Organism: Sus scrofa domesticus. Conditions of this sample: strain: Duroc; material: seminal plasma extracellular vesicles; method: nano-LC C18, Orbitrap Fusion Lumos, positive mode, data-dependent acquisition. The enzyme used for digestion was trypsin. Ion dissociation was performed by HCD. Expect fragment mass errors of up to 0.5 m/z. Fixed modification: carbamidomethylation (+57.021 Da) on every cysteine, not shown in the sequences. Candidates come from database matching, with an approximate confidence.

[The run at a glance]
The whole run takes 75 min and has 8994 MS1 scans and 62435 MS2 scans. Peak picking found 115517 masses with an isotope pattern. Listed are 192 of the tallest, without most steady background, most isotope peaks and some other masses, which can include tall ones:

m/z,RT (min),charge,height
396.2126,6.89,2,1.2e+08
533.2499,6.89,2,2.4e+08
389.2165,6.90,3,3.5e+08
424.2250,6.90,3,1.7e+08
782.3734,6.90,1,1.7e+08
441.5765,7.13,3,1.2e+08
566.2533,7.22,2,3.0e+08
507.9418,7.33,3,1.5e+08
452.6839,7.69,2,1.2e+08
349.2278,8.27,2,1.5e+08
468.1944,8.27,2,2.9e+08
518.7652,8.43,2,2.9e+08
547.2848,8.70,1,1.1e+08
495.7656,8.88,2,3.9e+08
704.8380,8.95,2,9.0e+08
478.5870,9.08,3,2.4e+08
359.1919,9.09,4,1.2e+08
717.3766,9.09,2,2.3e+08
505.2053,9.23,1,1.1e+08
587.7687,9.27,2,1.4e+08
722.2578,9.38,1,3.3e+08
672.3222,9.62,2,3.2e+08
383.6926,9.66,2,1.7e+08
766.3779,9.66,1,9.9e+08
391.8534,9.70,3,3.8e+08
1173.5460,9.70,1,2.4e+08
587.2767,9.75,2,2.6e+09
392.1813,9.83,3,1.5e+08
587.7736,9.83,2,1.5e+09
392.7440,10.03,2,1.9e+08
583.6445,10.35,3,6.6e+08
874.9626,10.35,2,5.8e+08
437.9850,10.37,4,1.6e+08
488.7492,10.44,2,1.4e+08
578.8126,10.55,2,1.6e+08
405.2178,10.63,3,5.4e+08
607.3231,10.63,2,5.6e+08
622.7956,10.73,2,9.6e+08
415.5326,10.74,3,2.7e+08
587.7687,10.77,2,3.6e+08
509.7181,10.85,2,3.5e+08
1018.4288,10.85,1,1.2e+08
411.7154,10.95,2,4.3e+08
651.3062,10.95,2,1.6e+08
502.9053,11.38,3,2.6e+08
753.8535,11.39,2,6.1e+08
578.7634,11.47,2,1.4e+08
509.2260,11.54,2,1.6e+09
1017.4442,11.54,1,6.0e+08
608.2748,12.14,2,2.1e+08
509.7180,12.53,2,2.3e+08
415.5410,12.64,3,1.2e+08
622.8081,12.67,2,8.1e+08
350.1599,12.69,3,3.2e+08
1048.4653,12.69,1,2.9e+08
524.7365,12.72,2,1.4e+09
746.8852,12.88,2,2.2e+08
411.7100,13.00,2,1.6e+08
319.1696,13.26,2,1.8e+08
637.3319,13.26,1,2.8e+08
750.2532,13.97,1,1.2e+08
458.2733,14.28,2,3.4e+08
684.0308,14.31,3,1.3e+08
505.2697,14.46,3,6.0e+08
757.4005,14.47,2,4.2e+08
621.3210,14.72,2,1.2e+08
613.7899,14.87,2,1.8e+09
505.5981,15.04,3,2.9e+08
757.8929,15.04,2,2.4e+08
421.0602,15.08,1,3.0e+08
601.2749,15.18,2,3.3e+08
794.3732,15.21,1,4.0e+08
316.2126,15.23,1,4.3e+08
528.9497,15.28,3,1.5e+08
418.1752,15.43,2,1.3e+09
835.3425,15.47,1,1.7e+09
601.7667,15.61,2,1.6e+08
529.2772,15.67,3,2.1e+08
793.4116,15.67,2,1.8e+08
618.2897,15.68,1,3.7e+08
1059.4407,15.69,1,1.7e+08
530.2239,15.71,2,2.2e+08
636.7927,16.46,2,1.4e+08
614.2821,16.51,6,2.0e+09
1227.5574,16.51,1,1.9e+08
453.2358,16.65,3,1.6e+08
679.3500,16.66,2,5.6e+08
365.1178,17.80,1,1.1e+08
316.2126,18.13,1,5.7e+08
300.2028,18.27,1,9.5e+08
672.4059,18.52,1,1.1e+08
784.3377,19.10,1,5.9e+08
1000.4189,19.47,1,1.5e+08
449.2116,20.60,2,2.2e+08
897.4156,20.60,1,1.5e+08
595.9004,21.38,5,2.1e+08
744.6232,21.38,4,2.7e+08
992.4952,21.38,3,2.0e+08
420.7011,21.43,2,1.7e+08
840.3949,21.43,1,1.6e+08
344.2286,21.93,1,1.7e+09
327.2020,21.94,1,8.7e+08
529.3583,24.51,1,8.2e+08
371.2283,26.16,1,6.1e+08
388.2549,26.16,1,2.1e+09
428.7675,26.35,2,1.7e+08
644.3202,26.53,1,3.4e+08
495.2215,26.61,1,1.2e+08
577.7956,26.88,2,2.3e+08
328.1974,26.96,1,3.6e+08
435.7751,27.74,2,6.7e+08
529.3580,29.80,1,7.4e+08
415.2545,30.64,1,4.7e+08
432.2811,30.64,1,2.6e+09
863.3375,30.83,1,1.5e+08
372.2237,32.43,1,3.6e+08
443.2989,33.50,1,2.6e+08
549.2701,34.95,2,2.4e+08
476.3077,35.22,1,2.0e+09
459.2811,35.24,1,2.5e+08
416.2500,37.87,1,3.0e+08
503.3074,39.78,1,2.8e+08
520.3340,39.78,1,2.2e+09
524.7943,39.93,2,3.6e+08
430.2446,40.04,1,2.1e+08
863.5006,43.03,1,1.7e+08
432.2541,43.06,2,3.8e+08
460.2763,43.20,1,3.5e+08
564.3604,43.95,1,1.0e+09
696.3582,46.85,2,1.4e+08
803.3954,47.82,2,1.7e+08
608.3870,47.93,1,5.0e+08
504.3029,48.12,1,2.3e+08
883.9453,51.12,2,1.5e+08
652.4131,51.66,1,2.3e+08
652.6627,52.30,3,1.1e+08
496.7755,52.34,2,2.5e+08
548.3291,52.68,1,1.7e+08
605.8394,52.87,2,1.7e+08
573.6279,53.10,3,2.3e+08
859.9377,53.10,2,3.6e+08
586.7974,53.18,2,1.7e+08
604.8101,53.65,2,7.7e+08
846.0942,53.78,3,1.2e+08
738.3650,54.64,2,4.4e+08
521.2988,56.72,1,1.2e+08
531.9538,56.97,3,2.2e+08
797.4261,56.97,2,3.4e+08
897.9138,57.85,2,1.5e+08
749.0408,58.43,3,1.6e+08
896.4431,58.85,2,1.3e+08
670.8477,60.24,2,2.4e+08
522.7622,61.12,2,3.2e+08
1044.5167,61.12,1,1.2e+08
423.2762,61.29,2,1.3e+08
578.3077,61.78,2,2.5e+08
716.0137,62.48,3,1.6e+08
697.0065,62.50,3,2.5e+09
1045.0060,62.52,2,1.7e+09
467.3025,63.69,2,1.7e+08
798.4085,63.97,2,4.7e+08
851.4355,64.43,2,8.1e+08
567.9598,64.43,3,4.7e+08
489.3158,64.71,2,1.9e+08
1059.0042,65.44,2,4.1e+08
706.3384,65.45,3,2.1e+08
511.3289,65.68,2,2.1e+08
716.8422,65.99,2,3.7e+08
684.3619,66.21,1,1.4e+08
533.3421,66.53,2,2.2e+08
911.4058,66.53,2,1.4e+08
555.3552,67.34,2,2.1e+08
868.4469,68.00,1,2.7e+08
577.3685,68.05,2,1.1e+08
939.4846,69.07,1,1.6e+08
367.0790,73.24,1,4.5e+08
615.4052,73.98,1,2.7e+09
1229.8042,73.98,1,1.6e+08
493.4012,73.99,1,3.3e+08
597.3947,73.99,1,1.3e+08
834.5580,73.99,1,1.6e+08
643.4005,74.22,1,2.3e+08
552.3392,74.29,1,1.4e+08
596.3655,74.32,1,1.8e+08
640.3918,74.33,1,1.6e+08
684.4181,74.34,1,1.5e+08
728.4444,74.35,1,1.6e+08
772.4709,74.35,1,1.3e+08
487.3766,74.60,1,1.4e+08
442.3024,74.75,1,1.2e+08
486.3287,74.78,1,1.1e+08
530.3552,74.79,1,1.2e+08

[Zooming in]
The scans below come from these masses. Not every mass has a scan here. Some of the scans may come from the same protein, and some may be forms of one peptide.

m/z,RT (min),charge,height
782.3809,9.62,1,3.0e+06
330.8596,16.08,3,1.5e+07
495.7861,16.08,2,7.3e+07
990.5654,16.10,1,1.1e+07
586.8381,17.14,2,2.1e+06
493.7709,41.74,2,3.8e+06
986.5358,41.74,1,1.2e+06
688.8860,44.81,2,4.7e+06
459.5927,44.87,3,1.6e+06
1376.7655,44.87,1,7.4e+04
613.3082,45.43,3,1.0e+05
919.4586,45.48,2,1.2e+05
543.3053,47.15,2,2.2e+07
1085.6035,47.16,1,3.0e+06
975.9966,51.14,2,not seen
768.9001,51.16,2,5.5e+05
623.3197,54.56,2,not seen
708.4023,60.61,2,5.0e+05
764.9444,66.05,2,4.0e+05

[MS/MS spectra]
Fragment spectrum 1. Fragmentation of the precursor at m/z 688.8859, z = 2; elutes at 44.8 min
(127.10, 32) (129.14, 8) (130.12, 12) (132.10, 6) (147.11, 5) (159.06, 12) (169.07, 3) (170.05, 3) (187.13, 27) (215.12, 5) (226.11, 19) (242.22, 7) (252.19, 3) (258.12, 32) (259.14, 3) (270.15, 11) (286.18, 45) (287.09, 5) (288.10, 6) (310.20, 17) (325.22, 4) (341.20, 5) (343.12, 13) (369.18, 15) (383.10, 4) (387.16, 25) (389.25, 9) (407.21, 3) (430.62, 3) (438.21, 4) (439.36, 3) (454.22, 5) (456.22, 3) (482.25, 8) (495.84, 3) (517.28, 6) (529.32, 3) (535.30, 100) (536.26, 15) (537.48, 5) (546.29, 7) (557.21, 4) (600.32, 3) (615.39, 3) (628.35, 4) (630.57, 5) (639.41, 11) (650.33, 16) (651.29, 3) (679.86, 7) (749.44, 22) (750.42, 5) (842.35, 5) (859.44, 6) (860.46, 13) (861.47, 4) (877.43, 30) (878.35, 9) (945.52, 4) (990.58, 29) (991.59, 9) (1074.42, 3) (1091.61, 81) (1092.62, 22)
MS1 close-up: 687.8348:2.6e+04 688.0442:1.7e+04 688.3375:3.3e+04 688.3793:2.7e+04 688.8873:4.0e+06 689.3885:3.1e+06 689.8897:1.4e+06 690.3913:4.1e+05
Interpreted peaks:
ion	m/z
y1 +K	147.11
y2 +Y	310.20
y3 +K	438.21
y4 +P	535.30
y5 +D	650.33
y6 +V	749.44
y7 +Q	877.43
y8 +L	990.58
y8^2	495.84
y9 +T	1091.61
y9^2	546.29
y10^2 +W	639.41
b2 +VW	286.18
b3 +T	387.16
b5 +LQ	628.35
b7 +VD	842.35
y1-H2O	129.14
y1-NH3	130.12
y4-H2O	517.28
y7-H2O	859.44
y7-NH3	860.46
b3-H2O	369.18
b4-H2O	482.25
a2	258.12
a5	600.32
prec-H2O^2	679.86
imm(W)	159.06
y4 13C	536.26
y5 13C	651.29
y6 13C	750.42
y7-NH3 13C	861.47
y7 13C	878.35
y8 13C	991.59
y9 13C	1092.62
Proposed sequence: VWTLQVDPKYK - 0.99
Source protein: Major seminal plasma glycoprotein PSP-I (P35495)

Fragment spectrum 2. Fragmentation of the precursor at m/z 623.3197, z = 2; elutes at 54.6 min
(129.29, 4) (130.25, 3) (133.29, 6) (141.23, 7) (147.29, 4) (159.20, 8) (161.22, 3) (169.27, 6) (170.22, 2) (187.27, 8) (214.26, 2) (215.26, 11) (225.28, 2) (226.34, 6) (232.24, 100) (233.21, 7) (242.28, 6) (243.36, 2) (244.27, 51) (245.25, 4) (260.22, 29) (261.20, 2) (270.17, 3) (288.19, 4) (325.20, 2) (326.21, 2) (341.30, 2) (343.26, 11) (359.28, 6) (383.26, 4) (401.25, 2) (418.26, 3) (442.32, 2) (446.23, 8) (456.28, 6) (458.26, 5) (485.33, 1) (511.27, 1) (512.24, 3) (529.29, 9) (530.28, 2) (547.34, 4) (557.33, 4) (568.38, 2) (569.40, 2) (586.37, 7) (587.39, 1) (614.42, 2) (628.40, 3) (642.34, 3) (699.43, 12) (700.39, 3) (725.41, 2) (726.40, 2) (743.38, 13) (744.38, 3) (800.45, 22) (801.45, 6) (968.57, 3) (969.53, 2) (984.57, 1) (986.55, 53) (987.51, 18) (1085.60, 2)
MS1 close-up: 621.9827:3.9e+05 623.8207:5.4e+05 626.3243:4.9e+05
Interpreted peaks:
ion	m/z
y1 +K	147.29
y2 +P	244.27
y3 +D	359.28
y4 +V	458.26
y5 +Q	586.37
y6 +L	699.43
y7 +T	800.45
y8 +W	986.55
b2 +CV	260.22
b3 +W	446.23
b4 +T	547.34
y5-H2O	568.38
y8-H2O	968.57
b2-H2O	242.28
b4-H2O	529.29
b5-H2O	642.34
a2	232.24
a3	418.26
prec-H2O^2	614.42
imm(W)	159.20
y5 13C	587.39
y6 13C	700.39
y7 13C	801.45
y8 13C	987.51
Proposed sequence: CVWTLQVDPK - 0.99
Source protein: Major seminal plasma glycoprotein PSP-I (P35495)

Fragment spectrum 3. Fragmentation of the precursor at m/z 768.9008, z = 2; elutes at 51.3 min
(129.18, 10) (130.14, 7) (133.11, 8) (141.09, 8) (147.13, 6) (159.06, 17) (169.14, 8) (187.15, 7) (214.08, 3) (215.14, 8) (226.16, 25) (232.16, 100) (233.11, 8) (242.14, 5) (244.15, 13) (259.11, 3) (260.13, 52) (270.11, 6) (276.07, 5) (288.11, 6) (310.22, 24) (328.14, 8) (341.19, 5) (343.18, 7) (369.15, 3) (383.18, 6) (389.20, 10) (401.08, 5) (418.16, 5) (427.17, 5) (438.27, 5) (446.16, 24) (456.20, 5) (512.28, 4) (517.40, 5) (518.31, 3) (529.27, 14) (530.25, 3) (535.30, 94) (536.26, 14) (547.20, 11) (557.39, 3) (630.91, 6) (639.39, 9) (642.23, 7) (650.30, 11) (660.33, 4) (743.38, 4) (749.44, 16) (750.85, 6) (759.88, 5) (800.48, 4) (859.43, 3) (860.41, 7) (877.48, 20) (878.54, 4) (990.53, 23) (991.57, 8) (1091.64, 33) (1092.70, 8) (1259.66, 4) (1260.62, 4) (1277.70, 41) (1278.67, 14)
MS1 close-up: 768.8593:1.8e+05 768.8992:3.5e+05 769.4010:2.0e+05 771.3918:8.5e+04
Relative to scan 1, the neutral mass is about 160.03 Da heavier. The peaks in common include that scan's y3, y4, y5, y6, y7, y8, y9 and y10^2. Moved by the same mass: that scan's b2 to 446.16 (b3 here), b3 to 547.20 (b4 here).
Interpreted peaks:
ion	m/z
y1 +K	147.13
y2 +Y	310.22
y3 +K	438.27
y4 +P	535.30
y5 +D	650.30
y6 +V	749.44
y7 +Q	877.48
y8 +L	990.53
y9 +T	1091.64
y10 +W	1277.70
y10^2	639.39
b2 +CV	260.13
b3 +W	446.16
b4 +T	547.20
b5 +L	660.33
y1-H2O	129.18
y4-H2O	517.40
y7-NH3	860.41
y10-H2O	1259.66
y10-NH3	1260.62
b2-H2O	242.14
b4-H2O	529.27
b5-H2O	642.23
a1	133.11
a2	232.16
a3	418.16
prec-H2O^2	759.88
imm(W)	159.06
y4 13C	536.26
y7 13C	878.54
y8 13C	991.57
y9 13C	1092.70
y10 13C	1278.67
Proposed sequence: CVWTLQVDPKYK - 0.99
Source protein: Major seminal plasma glycoprotein PSP-I (P35495)

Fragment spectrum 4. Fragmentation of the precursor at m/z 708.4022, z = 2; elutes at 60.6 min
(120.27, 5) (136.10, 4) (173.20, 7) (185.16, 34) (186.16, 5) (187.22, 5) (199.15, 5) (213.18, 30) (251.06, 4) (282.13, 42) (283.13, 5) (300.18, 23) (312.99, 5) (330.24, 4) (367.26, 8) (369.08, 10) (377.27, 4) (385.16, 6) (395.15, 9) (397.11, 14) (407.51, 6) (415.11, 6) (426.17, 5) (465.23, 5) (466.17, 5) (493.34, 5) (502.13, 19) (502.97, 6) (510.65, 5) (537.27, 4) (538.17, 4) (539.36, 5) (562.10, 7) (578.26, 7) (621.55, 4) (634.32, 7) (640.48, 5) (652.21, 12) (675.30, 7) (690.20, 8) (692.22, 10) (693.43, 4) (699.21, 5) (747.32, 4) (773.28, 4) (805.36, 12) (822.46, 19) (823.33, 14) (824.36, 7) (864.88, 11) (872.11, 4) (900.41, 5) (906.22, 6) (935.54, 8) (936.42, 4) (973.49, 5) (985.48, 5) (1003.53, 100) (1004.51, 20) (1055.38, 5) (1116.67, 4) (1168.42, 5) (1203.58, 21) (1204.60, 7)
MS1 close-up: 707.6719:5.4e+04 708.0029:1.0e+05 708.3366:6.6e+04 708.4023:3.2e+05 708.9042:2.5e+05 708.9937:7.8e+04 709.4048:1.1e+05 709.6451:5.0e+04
Interpreted peaks:
ion	m/z
y4	465.23
y5 +L	578.26
y6 +N	692.22
y7 +L	805.36
y9 +PT	1003.53
y9^2	502.13
y10 +I	1116.67
y11 +S	1203.58
y12^2 +V	652.21
b2 +LV	213.18
b3 +S	300.18
y6-NH3	675.30
y9-H2O	985.48
b3-H2O	282.13
b4-H2O	395.15
a2	185.16
a4	385.16
y9 13C	1004.51
y11 13C	1204.60
Proposed sequence: LVSIPTLNLTCGK - 0.99
Source protein: Major seminal plasma glycoprotein PSP-I (P35495)

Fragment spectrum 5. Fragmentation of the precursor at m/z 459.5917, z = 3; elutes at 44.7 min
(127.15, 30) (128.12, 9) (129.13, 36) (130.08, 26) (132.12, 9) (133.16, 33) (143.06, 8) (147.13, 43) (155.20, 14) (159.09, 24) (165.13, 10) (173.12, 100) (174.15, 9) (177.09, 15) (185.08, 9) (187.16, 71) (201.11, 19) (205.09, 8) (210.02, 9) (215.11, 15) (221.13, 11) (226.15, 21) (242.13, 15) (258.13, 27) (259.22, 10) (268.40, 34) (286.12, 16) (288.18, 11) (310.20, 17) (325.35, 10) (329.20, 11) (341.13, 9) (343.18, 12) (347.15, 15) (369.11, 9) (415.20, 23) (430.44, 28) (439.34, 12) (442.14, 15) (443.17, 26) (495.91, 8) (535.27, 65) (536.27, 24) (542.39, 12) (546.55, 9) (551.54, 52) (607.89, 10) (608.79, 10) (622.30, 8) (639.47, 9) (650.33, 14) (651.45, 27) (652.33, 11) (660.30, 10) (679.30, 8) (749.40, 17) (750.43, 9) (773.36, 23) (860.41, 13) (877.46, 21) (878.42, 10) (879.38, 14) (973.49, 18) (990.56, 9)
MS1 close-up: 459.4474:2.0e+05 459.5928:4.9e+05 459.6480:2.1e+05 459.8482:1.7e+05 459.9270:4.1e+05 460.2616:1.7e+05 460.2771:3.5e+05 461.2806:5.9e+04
Same neutral mass as scan 1, in a different charge state and at about the same time. Shared peaks include that scan's y4, y5, y6, y7, y8, y8^2, y9^2 and y10^2.
Interpreted peaks:
ion	m/z
y1 +K	147.13
y2 +Y	310.20
y4 +PK	535.27
y4^2	268.40
y5 +D	650.33
y6 +V	749.40
y7 +Q	877.46
y7^2	439.34
y8 +L	990.56
y8^2	495.91
y9^2 +T	546.55
y10^2 +W	639.47
b2 +VW	286.12
y1-H2O	129.13
a2	258.13
imm(W)	159.09
y4 13C	536.27
y6 13C	750.43
y7 13C	878.42
Proposed sequence: VWTLQVDPKYK - 0.99
Source protein: Major seminal plasma glycoprotein PSP-I (P35495)

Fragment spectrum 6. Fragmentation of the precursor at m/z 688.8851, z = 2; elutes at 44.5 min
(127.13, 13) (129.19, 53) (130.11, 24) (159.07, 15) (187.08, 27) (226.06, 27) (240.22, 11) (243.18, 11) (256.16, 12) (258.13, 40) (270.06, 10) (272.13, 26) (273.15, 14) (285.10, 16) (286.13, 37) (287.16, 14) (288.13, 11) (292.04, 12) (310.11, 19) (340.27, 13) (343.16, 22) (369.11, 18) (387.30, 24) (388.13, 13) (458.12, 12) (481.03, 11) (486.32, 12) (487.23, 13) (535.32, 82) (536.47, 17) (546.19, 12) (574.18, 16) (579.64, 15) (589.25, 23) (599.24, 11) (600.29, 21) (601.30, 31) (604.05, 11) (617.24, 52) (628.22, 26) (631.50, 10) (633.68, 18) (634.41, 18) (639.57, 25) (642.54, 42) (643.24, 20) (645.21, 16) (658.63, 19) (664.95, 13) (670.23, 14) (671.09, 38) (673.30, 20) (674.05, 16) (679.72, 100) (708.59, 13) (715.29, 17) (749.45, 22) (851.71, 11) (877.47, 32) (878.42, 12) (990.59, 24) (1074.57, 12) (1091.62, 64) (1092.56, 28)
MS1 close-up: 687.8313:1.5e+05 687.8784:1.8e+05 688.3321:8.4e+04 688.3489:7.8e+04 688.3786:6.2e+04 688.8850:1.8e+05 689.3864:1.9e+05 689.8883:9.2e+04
Same precursor as scan 1 and at about the same time. The peaks in common include scan 1's b5, y2, y4, y6, y7, y8, y9 and y10^2.
Interpreted peaks:
ion	m/z
y2 +YK	310.11
y4 +PK	535.32
y6 +VD	749.45
y7 +Q	877.47
y8 +L	990.59
y9 +T	1091.62
y10^2 +W	639.57
b2 +VW	286.13
b3 +T	387.30
b5 +LQ	628.22
y1-H2O	129.19
y9-NH3	1074.57
b3-H2O	369.11
a2	258.13
prec-H2O^2	679.72
imm(W)	159.07
y4 13C	536.47
y7 13C	878.42
y9 13C	1092.56
Proposed sequence: VWTLQVDPKYK - 0.99
Source protein: Major seminal plasma glycoprotein PSP-I (P35495)

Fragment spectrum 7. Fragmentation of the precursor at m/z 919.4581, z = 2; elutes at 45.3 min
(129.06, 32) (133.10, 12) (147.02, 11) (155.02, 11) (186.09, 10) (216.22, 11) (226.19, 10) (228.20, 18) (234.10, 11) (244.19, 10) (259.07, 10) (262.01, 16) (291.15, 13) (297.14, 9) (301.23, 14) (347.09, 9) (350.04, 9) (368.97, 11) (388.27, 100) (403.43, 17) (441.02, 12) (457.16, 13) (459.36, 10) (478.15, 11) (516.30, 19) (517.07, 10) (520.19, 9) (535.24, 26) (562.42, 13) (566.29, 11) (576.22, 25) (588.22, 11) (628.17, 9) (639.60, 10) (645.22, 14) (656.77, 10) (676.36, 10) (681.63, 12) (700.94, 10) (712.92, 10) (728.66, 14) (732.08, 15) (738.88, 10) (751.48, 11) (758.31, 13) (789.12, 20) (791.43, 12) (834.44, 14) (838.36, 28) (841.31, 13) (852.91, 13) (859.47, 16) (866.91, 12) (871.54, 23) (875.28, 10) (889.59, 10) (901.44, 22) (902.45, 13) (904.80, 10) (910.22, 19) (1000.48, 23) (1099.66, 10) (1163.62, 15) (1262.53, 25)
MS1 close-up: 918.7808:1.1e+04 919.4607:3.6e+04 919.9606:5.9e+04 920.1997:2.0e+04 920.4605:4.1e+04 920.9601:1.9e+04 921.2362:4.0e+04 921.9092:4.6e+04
Interpreted peaks:
ion	m/z
y1 +K	147.02
y4 +PGS	388.27
y5 +A	459.36
y6 +G	516.30
y7 +E	645.22
y8 +L	758.31
y9 +I	871.54
y10 +E	1000.48
y11 +V	1099.66
y12 +Y	1262.53
y15^2 +GKE	789.12
b2 +TC	262.01
b5 +GKE	576.22
b7 +YV	838.36
y1-H2O	129.06
y7-NH3	628.17
b2-H2O	244.19
y2 or a2	234.10
y3 or a3	291.15
Proposed sequence: TCGKEYVEILEGAPGSK - 0.99
Source protein: Major seminal plasma glycoprotein PSP-I (P35495)

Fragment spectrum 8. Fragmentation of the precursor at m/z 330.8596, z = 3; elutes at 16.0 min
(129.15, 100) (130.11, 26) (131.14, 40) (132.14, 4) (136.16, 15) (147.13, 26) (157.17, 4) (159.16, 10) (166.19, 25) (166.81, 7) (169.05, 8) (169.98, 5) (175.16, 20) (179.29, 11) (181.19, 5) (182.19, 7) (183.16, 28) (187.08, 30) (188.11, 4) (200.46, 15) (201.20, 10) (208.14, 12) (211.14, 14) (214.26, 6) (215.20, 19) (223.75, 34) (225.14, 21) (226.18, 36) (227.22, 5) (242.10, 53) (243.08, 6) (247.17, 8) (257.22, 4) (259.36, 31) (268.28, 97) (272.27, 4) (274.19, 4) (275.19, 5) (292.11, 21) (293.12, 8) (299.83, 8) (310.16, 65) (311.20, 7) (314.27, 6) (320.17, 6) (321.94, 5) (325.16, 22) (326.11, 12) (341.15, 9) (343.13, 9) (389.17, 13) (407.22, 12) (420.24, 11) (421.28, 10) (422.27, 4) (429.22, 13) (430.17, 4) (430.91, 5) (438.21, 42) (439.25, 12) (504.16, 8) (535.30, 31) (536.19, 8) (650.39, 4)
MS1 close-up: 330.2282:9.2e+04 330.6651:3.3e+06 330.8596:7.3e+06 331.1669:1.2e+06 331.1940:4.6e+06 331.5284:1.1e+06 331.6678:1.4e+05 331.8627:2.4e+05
Compared with scan 5, the neutral mass is about 386.20 Da lighter. Recurring here: that scan's y1, y2, y4, y4^2 and y5.
Interpreted peaks:
ion	m/z
y1 +K	147.13
y2 +Y	310.16
y3 +K	438.21
y4 +P	535.30
y4^2	268.28
y5 +D	650.39
b2 +LQ	242.10
y1-H2O	129.15
y2-H2O	292.11
y3-H2O	420.24
b2-NH3	225.14
b3 or b6^2	341.15
prec-H2O^3	325.16
imm(Y)	136.16
y4 13C	536.19
Proposed sequence: LQVDPKYK - 0.99
Source protein: Major seminal plasma glycoprotein PSP-I (P35495)

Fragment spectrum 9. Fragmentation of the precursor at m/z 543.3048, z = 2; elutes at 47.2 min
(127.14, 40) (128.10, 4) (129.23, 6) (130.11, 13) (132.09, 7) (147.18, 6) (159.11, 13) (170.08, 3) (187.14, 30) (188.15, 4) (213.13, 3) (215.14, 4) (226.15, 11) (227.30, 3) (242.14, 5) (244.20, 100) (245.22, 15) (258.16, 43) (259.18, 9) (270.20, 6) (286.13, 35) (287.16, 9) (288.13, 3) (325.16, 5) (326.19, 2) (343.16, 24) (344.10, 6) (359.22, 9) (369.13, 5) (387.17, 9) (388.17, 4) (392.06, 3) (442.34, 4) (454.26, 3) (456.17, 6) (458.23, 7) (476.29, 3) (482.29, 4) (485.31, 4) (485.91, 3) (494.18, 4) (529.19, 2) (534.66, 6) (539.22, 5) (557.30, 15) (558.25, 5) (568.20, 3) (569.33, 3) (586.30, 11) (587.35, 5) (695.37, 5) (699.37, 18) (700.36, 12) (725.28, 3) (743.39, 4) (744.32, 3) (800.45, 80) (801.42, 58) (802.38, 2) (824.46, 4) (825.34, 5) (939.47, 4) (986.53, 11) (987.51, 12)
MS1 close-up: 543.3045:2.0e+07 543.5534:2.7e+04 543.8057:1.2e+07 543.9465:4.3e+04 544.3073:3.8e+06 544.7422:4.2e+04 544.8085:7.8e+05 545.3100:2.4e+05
Relative to scan 2, the neutral mass is about 160.03 Da lighter. The peaks in common include scan 2's y1, y2, y4, y5, y6, y7 and y8. Shifted by that mass: scan 2's b3 to 286.13 (b2 here), b4 to 387.17 (b3 here).
Interpreted peaks:
ion	m/z
y1 +K	147.18
y2 +P	244.20
y4 +VD	458.23
y5 +Q	586.30
y6 +L	699.37
y7 +T	800.45
y8 +W	986.53
b2 +VW	286.13
b3 +T	387.17
b8	939.47
y1-NH3	130.11
y2-H2O	226.15
y5-H2O	568.20
y5-NH3	569.33
b3-H2O	369.13
b4-H2O	482.29
b7-H2O	824.46
b7-NH3	825.34
a2	258.16
y3 or a3	359.22
imm(W)	159.11
y5 13C	587.35
Proposed sequence: VWTLQVDPK - 0.95
Source protein: Major seminal plasma glycoprotein PSP-I (P35495)

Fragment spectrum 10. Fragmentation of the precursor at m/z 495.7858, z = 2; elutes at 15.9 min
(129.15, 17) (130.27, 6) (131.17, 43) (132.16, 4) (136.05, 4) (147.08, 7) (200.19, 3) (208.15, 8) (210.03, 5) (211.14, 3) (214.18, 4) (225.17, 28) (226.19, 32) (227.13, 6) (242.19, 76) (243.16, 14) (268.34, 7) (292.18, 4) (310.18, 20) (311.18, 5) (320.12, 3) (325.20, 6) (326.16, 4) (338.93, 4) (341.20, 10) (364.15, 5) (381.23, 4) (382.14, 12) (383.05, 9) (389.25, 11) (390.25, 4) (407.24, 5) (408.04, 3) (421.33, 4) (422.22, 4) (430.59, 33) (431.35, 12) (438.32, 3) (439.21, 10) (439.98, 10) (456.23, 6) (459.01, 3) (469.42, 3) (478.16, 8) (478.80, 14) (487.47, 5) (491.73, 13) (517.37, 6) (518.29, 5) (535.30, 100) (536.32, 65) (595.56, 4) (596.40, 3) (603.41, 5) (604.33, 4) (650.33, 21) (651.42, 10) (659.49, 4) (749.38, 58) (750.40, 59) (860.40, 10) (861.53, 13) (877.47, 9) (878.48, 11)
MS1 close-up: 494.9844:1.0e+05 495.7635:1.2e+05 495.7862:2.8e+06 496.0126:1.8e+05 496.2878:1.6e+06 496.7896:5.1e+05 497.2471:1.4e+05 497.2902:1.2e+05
The same neutral mass as scan 8, at another charge and at about the same time. Shared peaks include that scan's b2, y1, y2, y4 and y5.
Interpreted peaks:
ion	m/z
y1 +K	147.08
y2 +Y	310.18
y4 +PK	535.30
y5 +D	650.33
y6 +V	749.38
y7 +Q	877.47
b2 +LQ	242.19
b3 +V	341.20
b4 +D	456.23
y1-H2O	129.15
y2-H2O	292.18
y7-NH3	860.40
b2-NH3	225.17
a2	214.18
b4-NH3 or y7^2	439.21
imm(Y)	136.05
y5 13C	651.42
Proposed sequence: LQVDPKYK - 0.99
Source protein: Major seminal plasma glycoprotein PSP-I (P35495)

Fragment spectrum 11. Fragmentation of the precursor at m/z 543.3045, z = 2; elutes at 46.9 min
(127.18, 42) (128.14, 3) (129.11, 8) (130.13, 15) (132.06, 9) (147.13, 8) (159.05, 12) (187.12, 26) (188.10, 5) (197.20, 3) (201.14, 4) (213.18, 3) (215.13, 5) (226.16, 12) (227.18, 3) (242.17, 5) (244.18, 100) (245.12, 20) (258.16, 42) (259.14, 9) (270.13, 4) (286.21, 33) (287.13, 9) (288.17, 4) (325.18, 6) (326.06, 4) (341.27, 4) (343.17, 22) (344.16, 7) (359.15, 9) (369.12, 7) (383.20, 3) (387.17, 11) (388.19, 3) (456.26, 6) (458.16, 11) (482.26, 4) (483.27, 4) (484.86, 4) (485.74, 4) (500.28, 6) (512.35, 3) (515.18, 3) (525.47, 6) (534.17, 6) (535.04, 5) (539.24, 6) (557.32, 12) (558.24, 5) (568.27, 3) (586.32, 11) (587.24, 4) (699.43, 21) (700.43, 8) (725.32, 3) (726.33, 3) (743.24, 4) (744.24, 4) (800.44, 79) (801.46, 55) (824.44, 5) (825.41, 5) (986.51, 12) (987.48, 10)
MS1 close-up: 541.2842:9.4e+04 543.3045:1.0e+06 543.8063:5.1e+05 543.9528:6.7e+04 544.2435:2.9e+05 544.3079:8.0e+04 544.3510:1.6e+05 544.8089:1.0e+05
Same precursor as scan 9 and at about the same time. Shared peaks include scan 9's b3, y1, y2, y4, y5, y6, y7 and y8.
Interpreted peaks:
ion	m/z
y1 +K	147.13
y2 +P	244.18
y4 +VD	458.16
y5 +Q	586.32
y6 +L	699.43
y7 +T	800.44
y8 +W	986.51
b2 +VW	286.21
b3 +T	387.17
b4 +L	500.28
y1-H2O	129.11
y1-NH3	130.13
y2-H2O	226.16
y5-H2O	568.27
b3-H2O	369.12
b4-H2O	482.26
b7-H2O	824.44
b7-NH3	825.41
a2	258.16
y3 or a3	359.15
imm(W)	159.05
b3 13C	388.19
y5 13C	587.24
y6 13C	700.43
Proposed sequence: VWTLQVDPK - 0.98
Source protein: Major seminal plasma glycoprotein PSP-I (P35495)

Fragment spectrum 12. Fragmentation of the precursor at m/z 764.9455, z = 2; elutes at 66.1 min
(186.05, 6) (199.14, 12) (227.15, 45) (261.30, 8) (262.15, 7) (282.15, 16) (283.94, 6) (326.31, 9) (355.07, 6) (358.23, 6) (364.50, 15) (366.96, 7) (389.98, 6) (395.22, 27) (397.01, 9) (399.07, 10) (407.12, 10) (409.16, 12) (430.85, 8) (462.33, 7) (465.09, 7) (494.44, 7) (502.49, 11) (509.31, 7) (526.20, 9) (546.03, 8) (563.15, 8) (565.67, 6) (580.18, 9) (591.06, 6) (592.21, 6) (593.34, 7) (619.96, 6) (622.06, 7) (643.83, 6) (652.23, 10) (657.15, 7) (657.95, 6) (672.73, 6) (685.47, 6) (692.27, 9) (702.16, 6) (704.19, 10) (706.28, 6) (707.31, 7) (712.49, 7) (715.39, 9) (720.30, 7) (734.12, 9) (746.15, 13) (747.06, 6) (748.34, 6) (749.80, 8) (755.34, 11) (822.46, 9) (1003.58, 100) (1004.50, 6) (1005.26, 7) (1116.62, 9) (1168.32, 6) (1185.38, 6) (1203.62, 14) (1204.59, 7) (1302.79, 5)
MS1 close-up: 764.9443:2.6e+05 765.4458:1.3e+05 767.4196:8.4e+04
Compared with scan 4, the neutral mass is about 113.09 Da heavier. Recurring here: scan 4's y4, y6, y9, y9^2, y10, y11 and y12^2. Shifted by that mass: that scan's b2 to 326.31 (b3 here).
Interpreted peaks:
ion	m/z
y4	465.09
y6 +NL	692.27
y9 +PTL	1003.58
y9^2	502.49
y10 +I	1116.62
y11 +S	1203.62
y12 +V	1302.79
y12^2	652.23
b2 +LL	227.15
b3 +V	326.31
b5 +SI	526.20
y2-H2O	186.05
b4-H2O	395.22
a2	199.14
y9 13C	1004.50
y11 13C	1204.59
Proposed sequence: LLVSIPTLNLTCGK - 0.99
Source protein: Major seminal plasma glycoprotein PSP-I (P35495)

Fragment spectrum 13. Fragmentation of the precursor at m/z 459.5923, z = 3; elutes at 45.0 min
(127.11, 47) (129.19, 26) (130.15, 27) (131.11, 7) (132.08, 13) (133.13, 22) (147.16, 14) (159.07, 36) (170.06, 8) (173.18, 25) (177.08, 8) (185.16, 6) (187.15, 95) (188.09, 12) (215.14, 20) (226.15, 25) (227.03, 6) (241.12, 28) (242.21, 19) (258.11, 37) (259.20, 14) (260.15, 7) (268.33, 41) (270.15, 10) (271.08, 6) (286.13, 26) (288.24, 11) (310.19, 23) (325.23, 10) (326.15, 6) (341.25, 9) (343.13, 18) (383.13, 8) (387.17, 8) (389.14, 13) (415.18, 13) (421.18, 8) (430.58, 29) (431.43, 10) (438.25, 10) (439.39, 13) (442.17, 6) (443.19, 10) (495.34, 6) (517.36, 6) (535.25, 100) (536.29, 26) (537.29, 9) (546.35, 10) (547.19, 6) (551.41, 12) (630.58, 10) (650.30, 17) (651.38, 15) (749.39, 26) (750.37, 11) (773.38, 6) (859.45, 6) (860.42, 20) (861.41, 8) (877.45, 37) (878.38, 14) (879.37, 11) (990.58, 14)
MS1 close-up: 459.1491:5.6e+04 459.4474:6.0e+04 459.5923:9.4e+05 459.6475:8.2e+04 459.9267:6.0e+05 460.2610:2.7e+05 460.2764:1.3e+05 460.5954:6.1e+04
Same neutral mass as scan 6, at another charge and at about the same time. The peaks in common include that scan's b2, b3, y2, y4, y6, y7 and y8.
Interpreted peaks:
ion	m/z
y1 +K	147.16
y2 +Y	310.19
y3 +K	438.25
y4 +P	535.25
y4^2	268.33
y5 +D	650.30
y6 +V	749.39
y7 +Q	877.45
y7^2	439.39
y8 +L	990.58
y9^2 +T	546.35
b2 +VW	286.13
b3 +T	387.17
y4-H2O	517.36
y7-H2O	859.45
y7-NH3	860.42
a2	258.11
imm(W)	159.07
y4 13C	536.29
y6 13C	750.37
y7-NH3 13C	861.41
y7 13C	878.38
Proposed sequence: VWTLQVDPKYK - 0.99
Source protein: Major seminal plasma glycoprotein PSP-I (P35495)

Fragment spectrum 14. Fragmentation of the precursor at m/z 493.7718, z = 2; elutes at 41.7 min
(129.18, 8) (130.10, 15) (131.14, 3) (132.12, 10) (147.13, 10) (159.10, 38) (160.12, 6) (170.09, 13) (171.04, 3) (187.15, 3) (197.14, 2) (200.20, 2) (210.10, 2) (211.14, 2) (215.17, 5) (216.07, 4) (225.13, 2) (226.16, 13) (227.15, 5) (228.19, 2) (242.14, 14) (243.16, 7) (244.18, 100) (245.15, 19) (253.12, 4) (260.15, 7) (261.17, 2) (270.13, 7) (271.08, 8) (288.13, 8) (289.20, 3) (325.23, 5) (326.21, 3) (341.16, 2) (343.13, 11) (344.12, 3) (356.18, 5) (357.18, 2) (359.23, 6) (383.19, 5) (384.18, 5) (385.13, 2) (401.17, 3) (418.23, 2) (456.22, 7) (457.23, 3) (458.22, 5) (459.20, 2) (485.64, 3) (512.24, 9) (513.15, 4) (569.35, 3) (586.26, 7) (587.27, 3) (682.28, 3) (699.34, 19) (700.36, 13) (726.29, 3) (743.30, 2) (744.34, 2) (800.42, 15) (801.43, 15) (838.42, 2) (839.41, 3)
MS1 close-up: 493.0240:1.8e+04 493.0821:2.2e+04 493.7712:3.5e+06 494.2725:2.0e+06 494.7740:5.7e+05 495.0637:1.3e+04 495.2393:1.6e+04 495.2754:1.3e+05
Relative to scan 11, the neutral mass is about 99.07 Da lighter. Shared peaks include that scan's y1, y2, y4, y5, y6 and y7. Shifted by that mass: scan 11's b3 to 288.13 (b2 here), b4 to 401.17 (b3 here).
Interpreted peaks:
ion	m/z
y1 +K	147.13
y2 +P	244.18
y3 +D	359.23
y4 +V	458.22
y5 +Q	586.26
y6 +L	699.34
y7 +T	800.42
b2 +WT	288.13
b3 +L	401.17
b6 +QVD	743.30
y1-H2O	129.18
y1-NH3	130.10
y2-H2O	226.16
y5-NH3	569.35
b2-H2O	270.13
b2-NH3	271.08
b3-H2O	383.19
b4-NH3	512.24
b6-NH3	726.29
a2	260.15
y4 13C	459.20
b4-NH3 13C	513.15
y5 13C	587.27
Proposed sequence: WTLQVDPK - 0.99
Source protein: Major seminal plasma glycoprotein PSP-I (P35495)

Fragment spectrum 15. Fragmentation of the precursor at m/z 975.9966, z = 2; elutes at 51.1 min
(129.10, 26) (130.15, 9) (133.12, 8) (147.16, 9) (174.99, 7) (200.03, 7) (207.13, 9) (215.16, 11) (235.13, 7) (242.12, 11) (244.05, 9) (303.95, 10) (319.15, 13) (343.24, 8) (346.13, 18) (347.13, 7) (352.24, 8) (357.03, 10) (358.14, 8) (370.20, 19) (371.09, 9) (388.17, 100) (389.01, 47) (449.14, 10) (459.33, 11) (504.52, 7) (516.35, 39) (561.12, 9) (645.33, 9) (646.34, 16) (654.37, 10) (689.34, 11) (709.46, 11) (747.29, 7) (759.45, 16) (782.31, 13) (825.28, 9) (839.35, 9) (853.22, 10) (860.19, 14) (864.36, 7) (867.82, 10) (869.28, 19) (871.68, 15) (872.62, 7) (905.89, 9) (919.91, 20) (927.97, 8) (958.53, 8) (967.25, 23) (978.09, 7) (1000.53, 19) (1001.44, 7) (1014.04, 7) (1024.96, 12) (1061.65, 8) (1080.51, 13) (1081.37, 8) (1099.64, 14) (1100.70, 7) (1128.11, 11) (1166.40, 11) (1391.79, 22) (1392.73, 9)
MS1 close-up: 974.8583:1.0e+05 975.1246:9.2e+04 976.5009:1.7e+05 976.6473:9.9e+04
Compared with scan 7, the neutral mass is about 113.08 Da heavier. Shared peaks include scan 7's y1, y4, y5, y6, y7, y10 and y11. Shifted by that mass: scan 7's b5 to 689.34 (b6 here).
Interpreted peaks:
ion	m/z
y1 +K	147.16
y4 +PGS	388.17
y5 +A	459.33
y6 +G	516.35
y7 +E	645.33
y10 +EIL	1000.53
y11 +V	1099.64
y13 +EY	1391.79
b2 +LT	215.16
b6	689.34
b9 +YVE	1080.51
y1-H2O	129.10
y4-H2O	370.20
prec-H2O^2	967.25
y10 13C	1001.44
b9 13C	1081.37
y11 13C	1100.70
y13 13C	1392.73
Proposed sequence: LTCGKEYVEILEGAPGSK - 0.99
Source protein: Major seminal plasma glycoprotein PSP-I (P35495)

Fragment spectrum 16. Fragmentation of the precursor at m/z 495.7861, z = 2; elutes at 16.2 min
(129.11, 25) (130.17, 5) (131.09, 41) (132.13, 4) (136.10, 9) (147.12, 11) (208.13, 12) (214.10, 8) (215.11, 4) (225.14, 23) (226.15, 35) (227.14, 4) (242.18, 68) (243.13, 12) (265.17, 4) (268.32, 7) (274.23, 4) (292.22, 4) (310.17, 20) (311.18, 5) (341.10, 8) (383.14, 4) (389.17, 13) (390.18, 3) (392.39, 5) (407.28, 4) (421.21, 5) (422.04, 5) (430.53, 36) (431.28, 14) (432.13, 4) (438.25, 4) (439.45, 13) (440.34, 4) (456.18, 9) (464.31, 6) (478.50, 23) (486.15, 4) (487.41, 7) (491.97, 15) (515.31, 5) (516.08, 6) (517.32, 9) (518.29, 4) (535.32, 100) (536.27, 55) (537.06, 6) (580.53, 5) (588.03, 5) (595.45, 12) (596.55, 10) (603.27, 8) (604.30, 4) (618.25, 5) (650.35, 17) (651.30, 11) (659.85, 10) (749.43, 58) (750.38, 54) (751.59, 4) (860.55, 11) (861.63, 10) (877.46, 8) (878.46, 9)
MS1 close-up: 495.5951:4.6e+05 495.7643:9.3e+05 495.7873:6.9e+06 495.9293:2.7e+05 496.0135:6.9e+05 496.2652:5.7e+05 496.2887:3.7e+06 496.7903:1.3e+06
Same precursor as scan 10 and at about the same time. Shared peaks include scan 10's b2, b4, y1, y2, y4, y5, y6 and y7.
Interpreted peaks:
ion	m/z
y1 +K	147.12
y2 +Y	310.17
y4 +PK	535.32
y5 +D	650.35
y6 +V	749.43
y7 +Q	877.46
y7^2	439.45
b2 +LQ	242.18
b4 +VD	456.18
y1-H2O	129.11
y2-H2O	292.22
y3-NH3	421.21
y4-H2O	517.32
y7-NH3	860.55
b2-NH3	225.14
a2	214.10
imm(Y)	136.10
Proposed sequence: LQVDPKYK - 0.99
Source protein: Major seminal plasma glycoprotein PSP-I (P35495)

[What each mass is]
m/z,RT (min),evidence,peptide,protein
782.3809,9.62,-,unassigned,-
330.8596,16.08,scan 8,LQVDPKYK,Major seminal plasma glycoprotein PSP-I (P35495)
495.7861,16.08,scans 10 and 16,LQVDPKYK,Major seminal plasma glycoprotein PSP-I (P35495)
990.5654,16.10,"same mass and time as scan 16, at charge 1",LQVDPKYK,Major seminal plasma glycoprotein PSP-I (P35495)
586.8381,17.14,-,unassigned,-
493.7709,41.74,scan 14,WTLQVDPK,Major seminal plasma glycoprotein PSP-I (P35495)
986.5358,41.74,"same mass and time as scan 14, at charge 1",WTLQVDPK,Major seminal plasma glycoprotein PSP-I (P35495)
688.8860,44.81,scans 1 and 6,VWTLQVDPKYK,Major seminal plasma glycoprotein PSP-I (P35495)
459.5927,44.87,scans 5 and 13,VWTLQVDPKYK,Major seminal plasma glycoprotein PSP-I (P35495)
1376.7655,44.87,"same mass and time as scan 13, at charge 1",VWTLQVDPKYK,Major seminal plasma glycoprotein PSP-I (P35495)
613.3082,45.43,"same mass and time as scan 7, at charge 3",TCGKEYVEILEGAPGSK,Major seminal plasma glycoprotein PSP-I (P35495)
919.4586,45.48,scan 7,TCGKEYVEILEGAPGSK,Major seminal plasma glycoprotein PSP-I (P35495)
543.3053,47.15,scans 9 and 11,VWTLQVDPK,Major seminal plasma glycoprotein PSP-I (P35495)
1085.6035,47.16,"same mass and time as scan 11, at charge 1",VWTLQVDPK,Major seminal plasma glycoprotein PSP-I (P35495)
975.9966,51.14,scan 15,LTCGKEYVEILEGAPGSK,Major seminal plasma glycoprotein PSP-I (P35495)
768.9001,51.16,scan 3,CVWTLQVDPKYK,Major seminal plasma glycoprotein PSP-I (P35495)
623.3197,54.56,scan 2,CVWTLQVDPK,Major seminal plasma glycoprotein PSP-I (P35495)
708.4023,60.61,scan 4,LVSIPTLNLTCGK,Major seminal plasma glycoprotein PSP-I (P35495)
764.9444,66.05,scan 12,LLVSIPTLNLTCGK,Major seminal plasma glycoprotein PSP-I (P35495)

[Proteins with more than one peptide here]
- Scans 1, 2, 3, 4, 5, 6, 7, 8, 9, 10, 11, 12, 13, 14, 15 and 16: 10 peptides of Major seminal plasma glycoprotein PSP-I (P35495). These scans cover residues 51-89 of its 133 residues.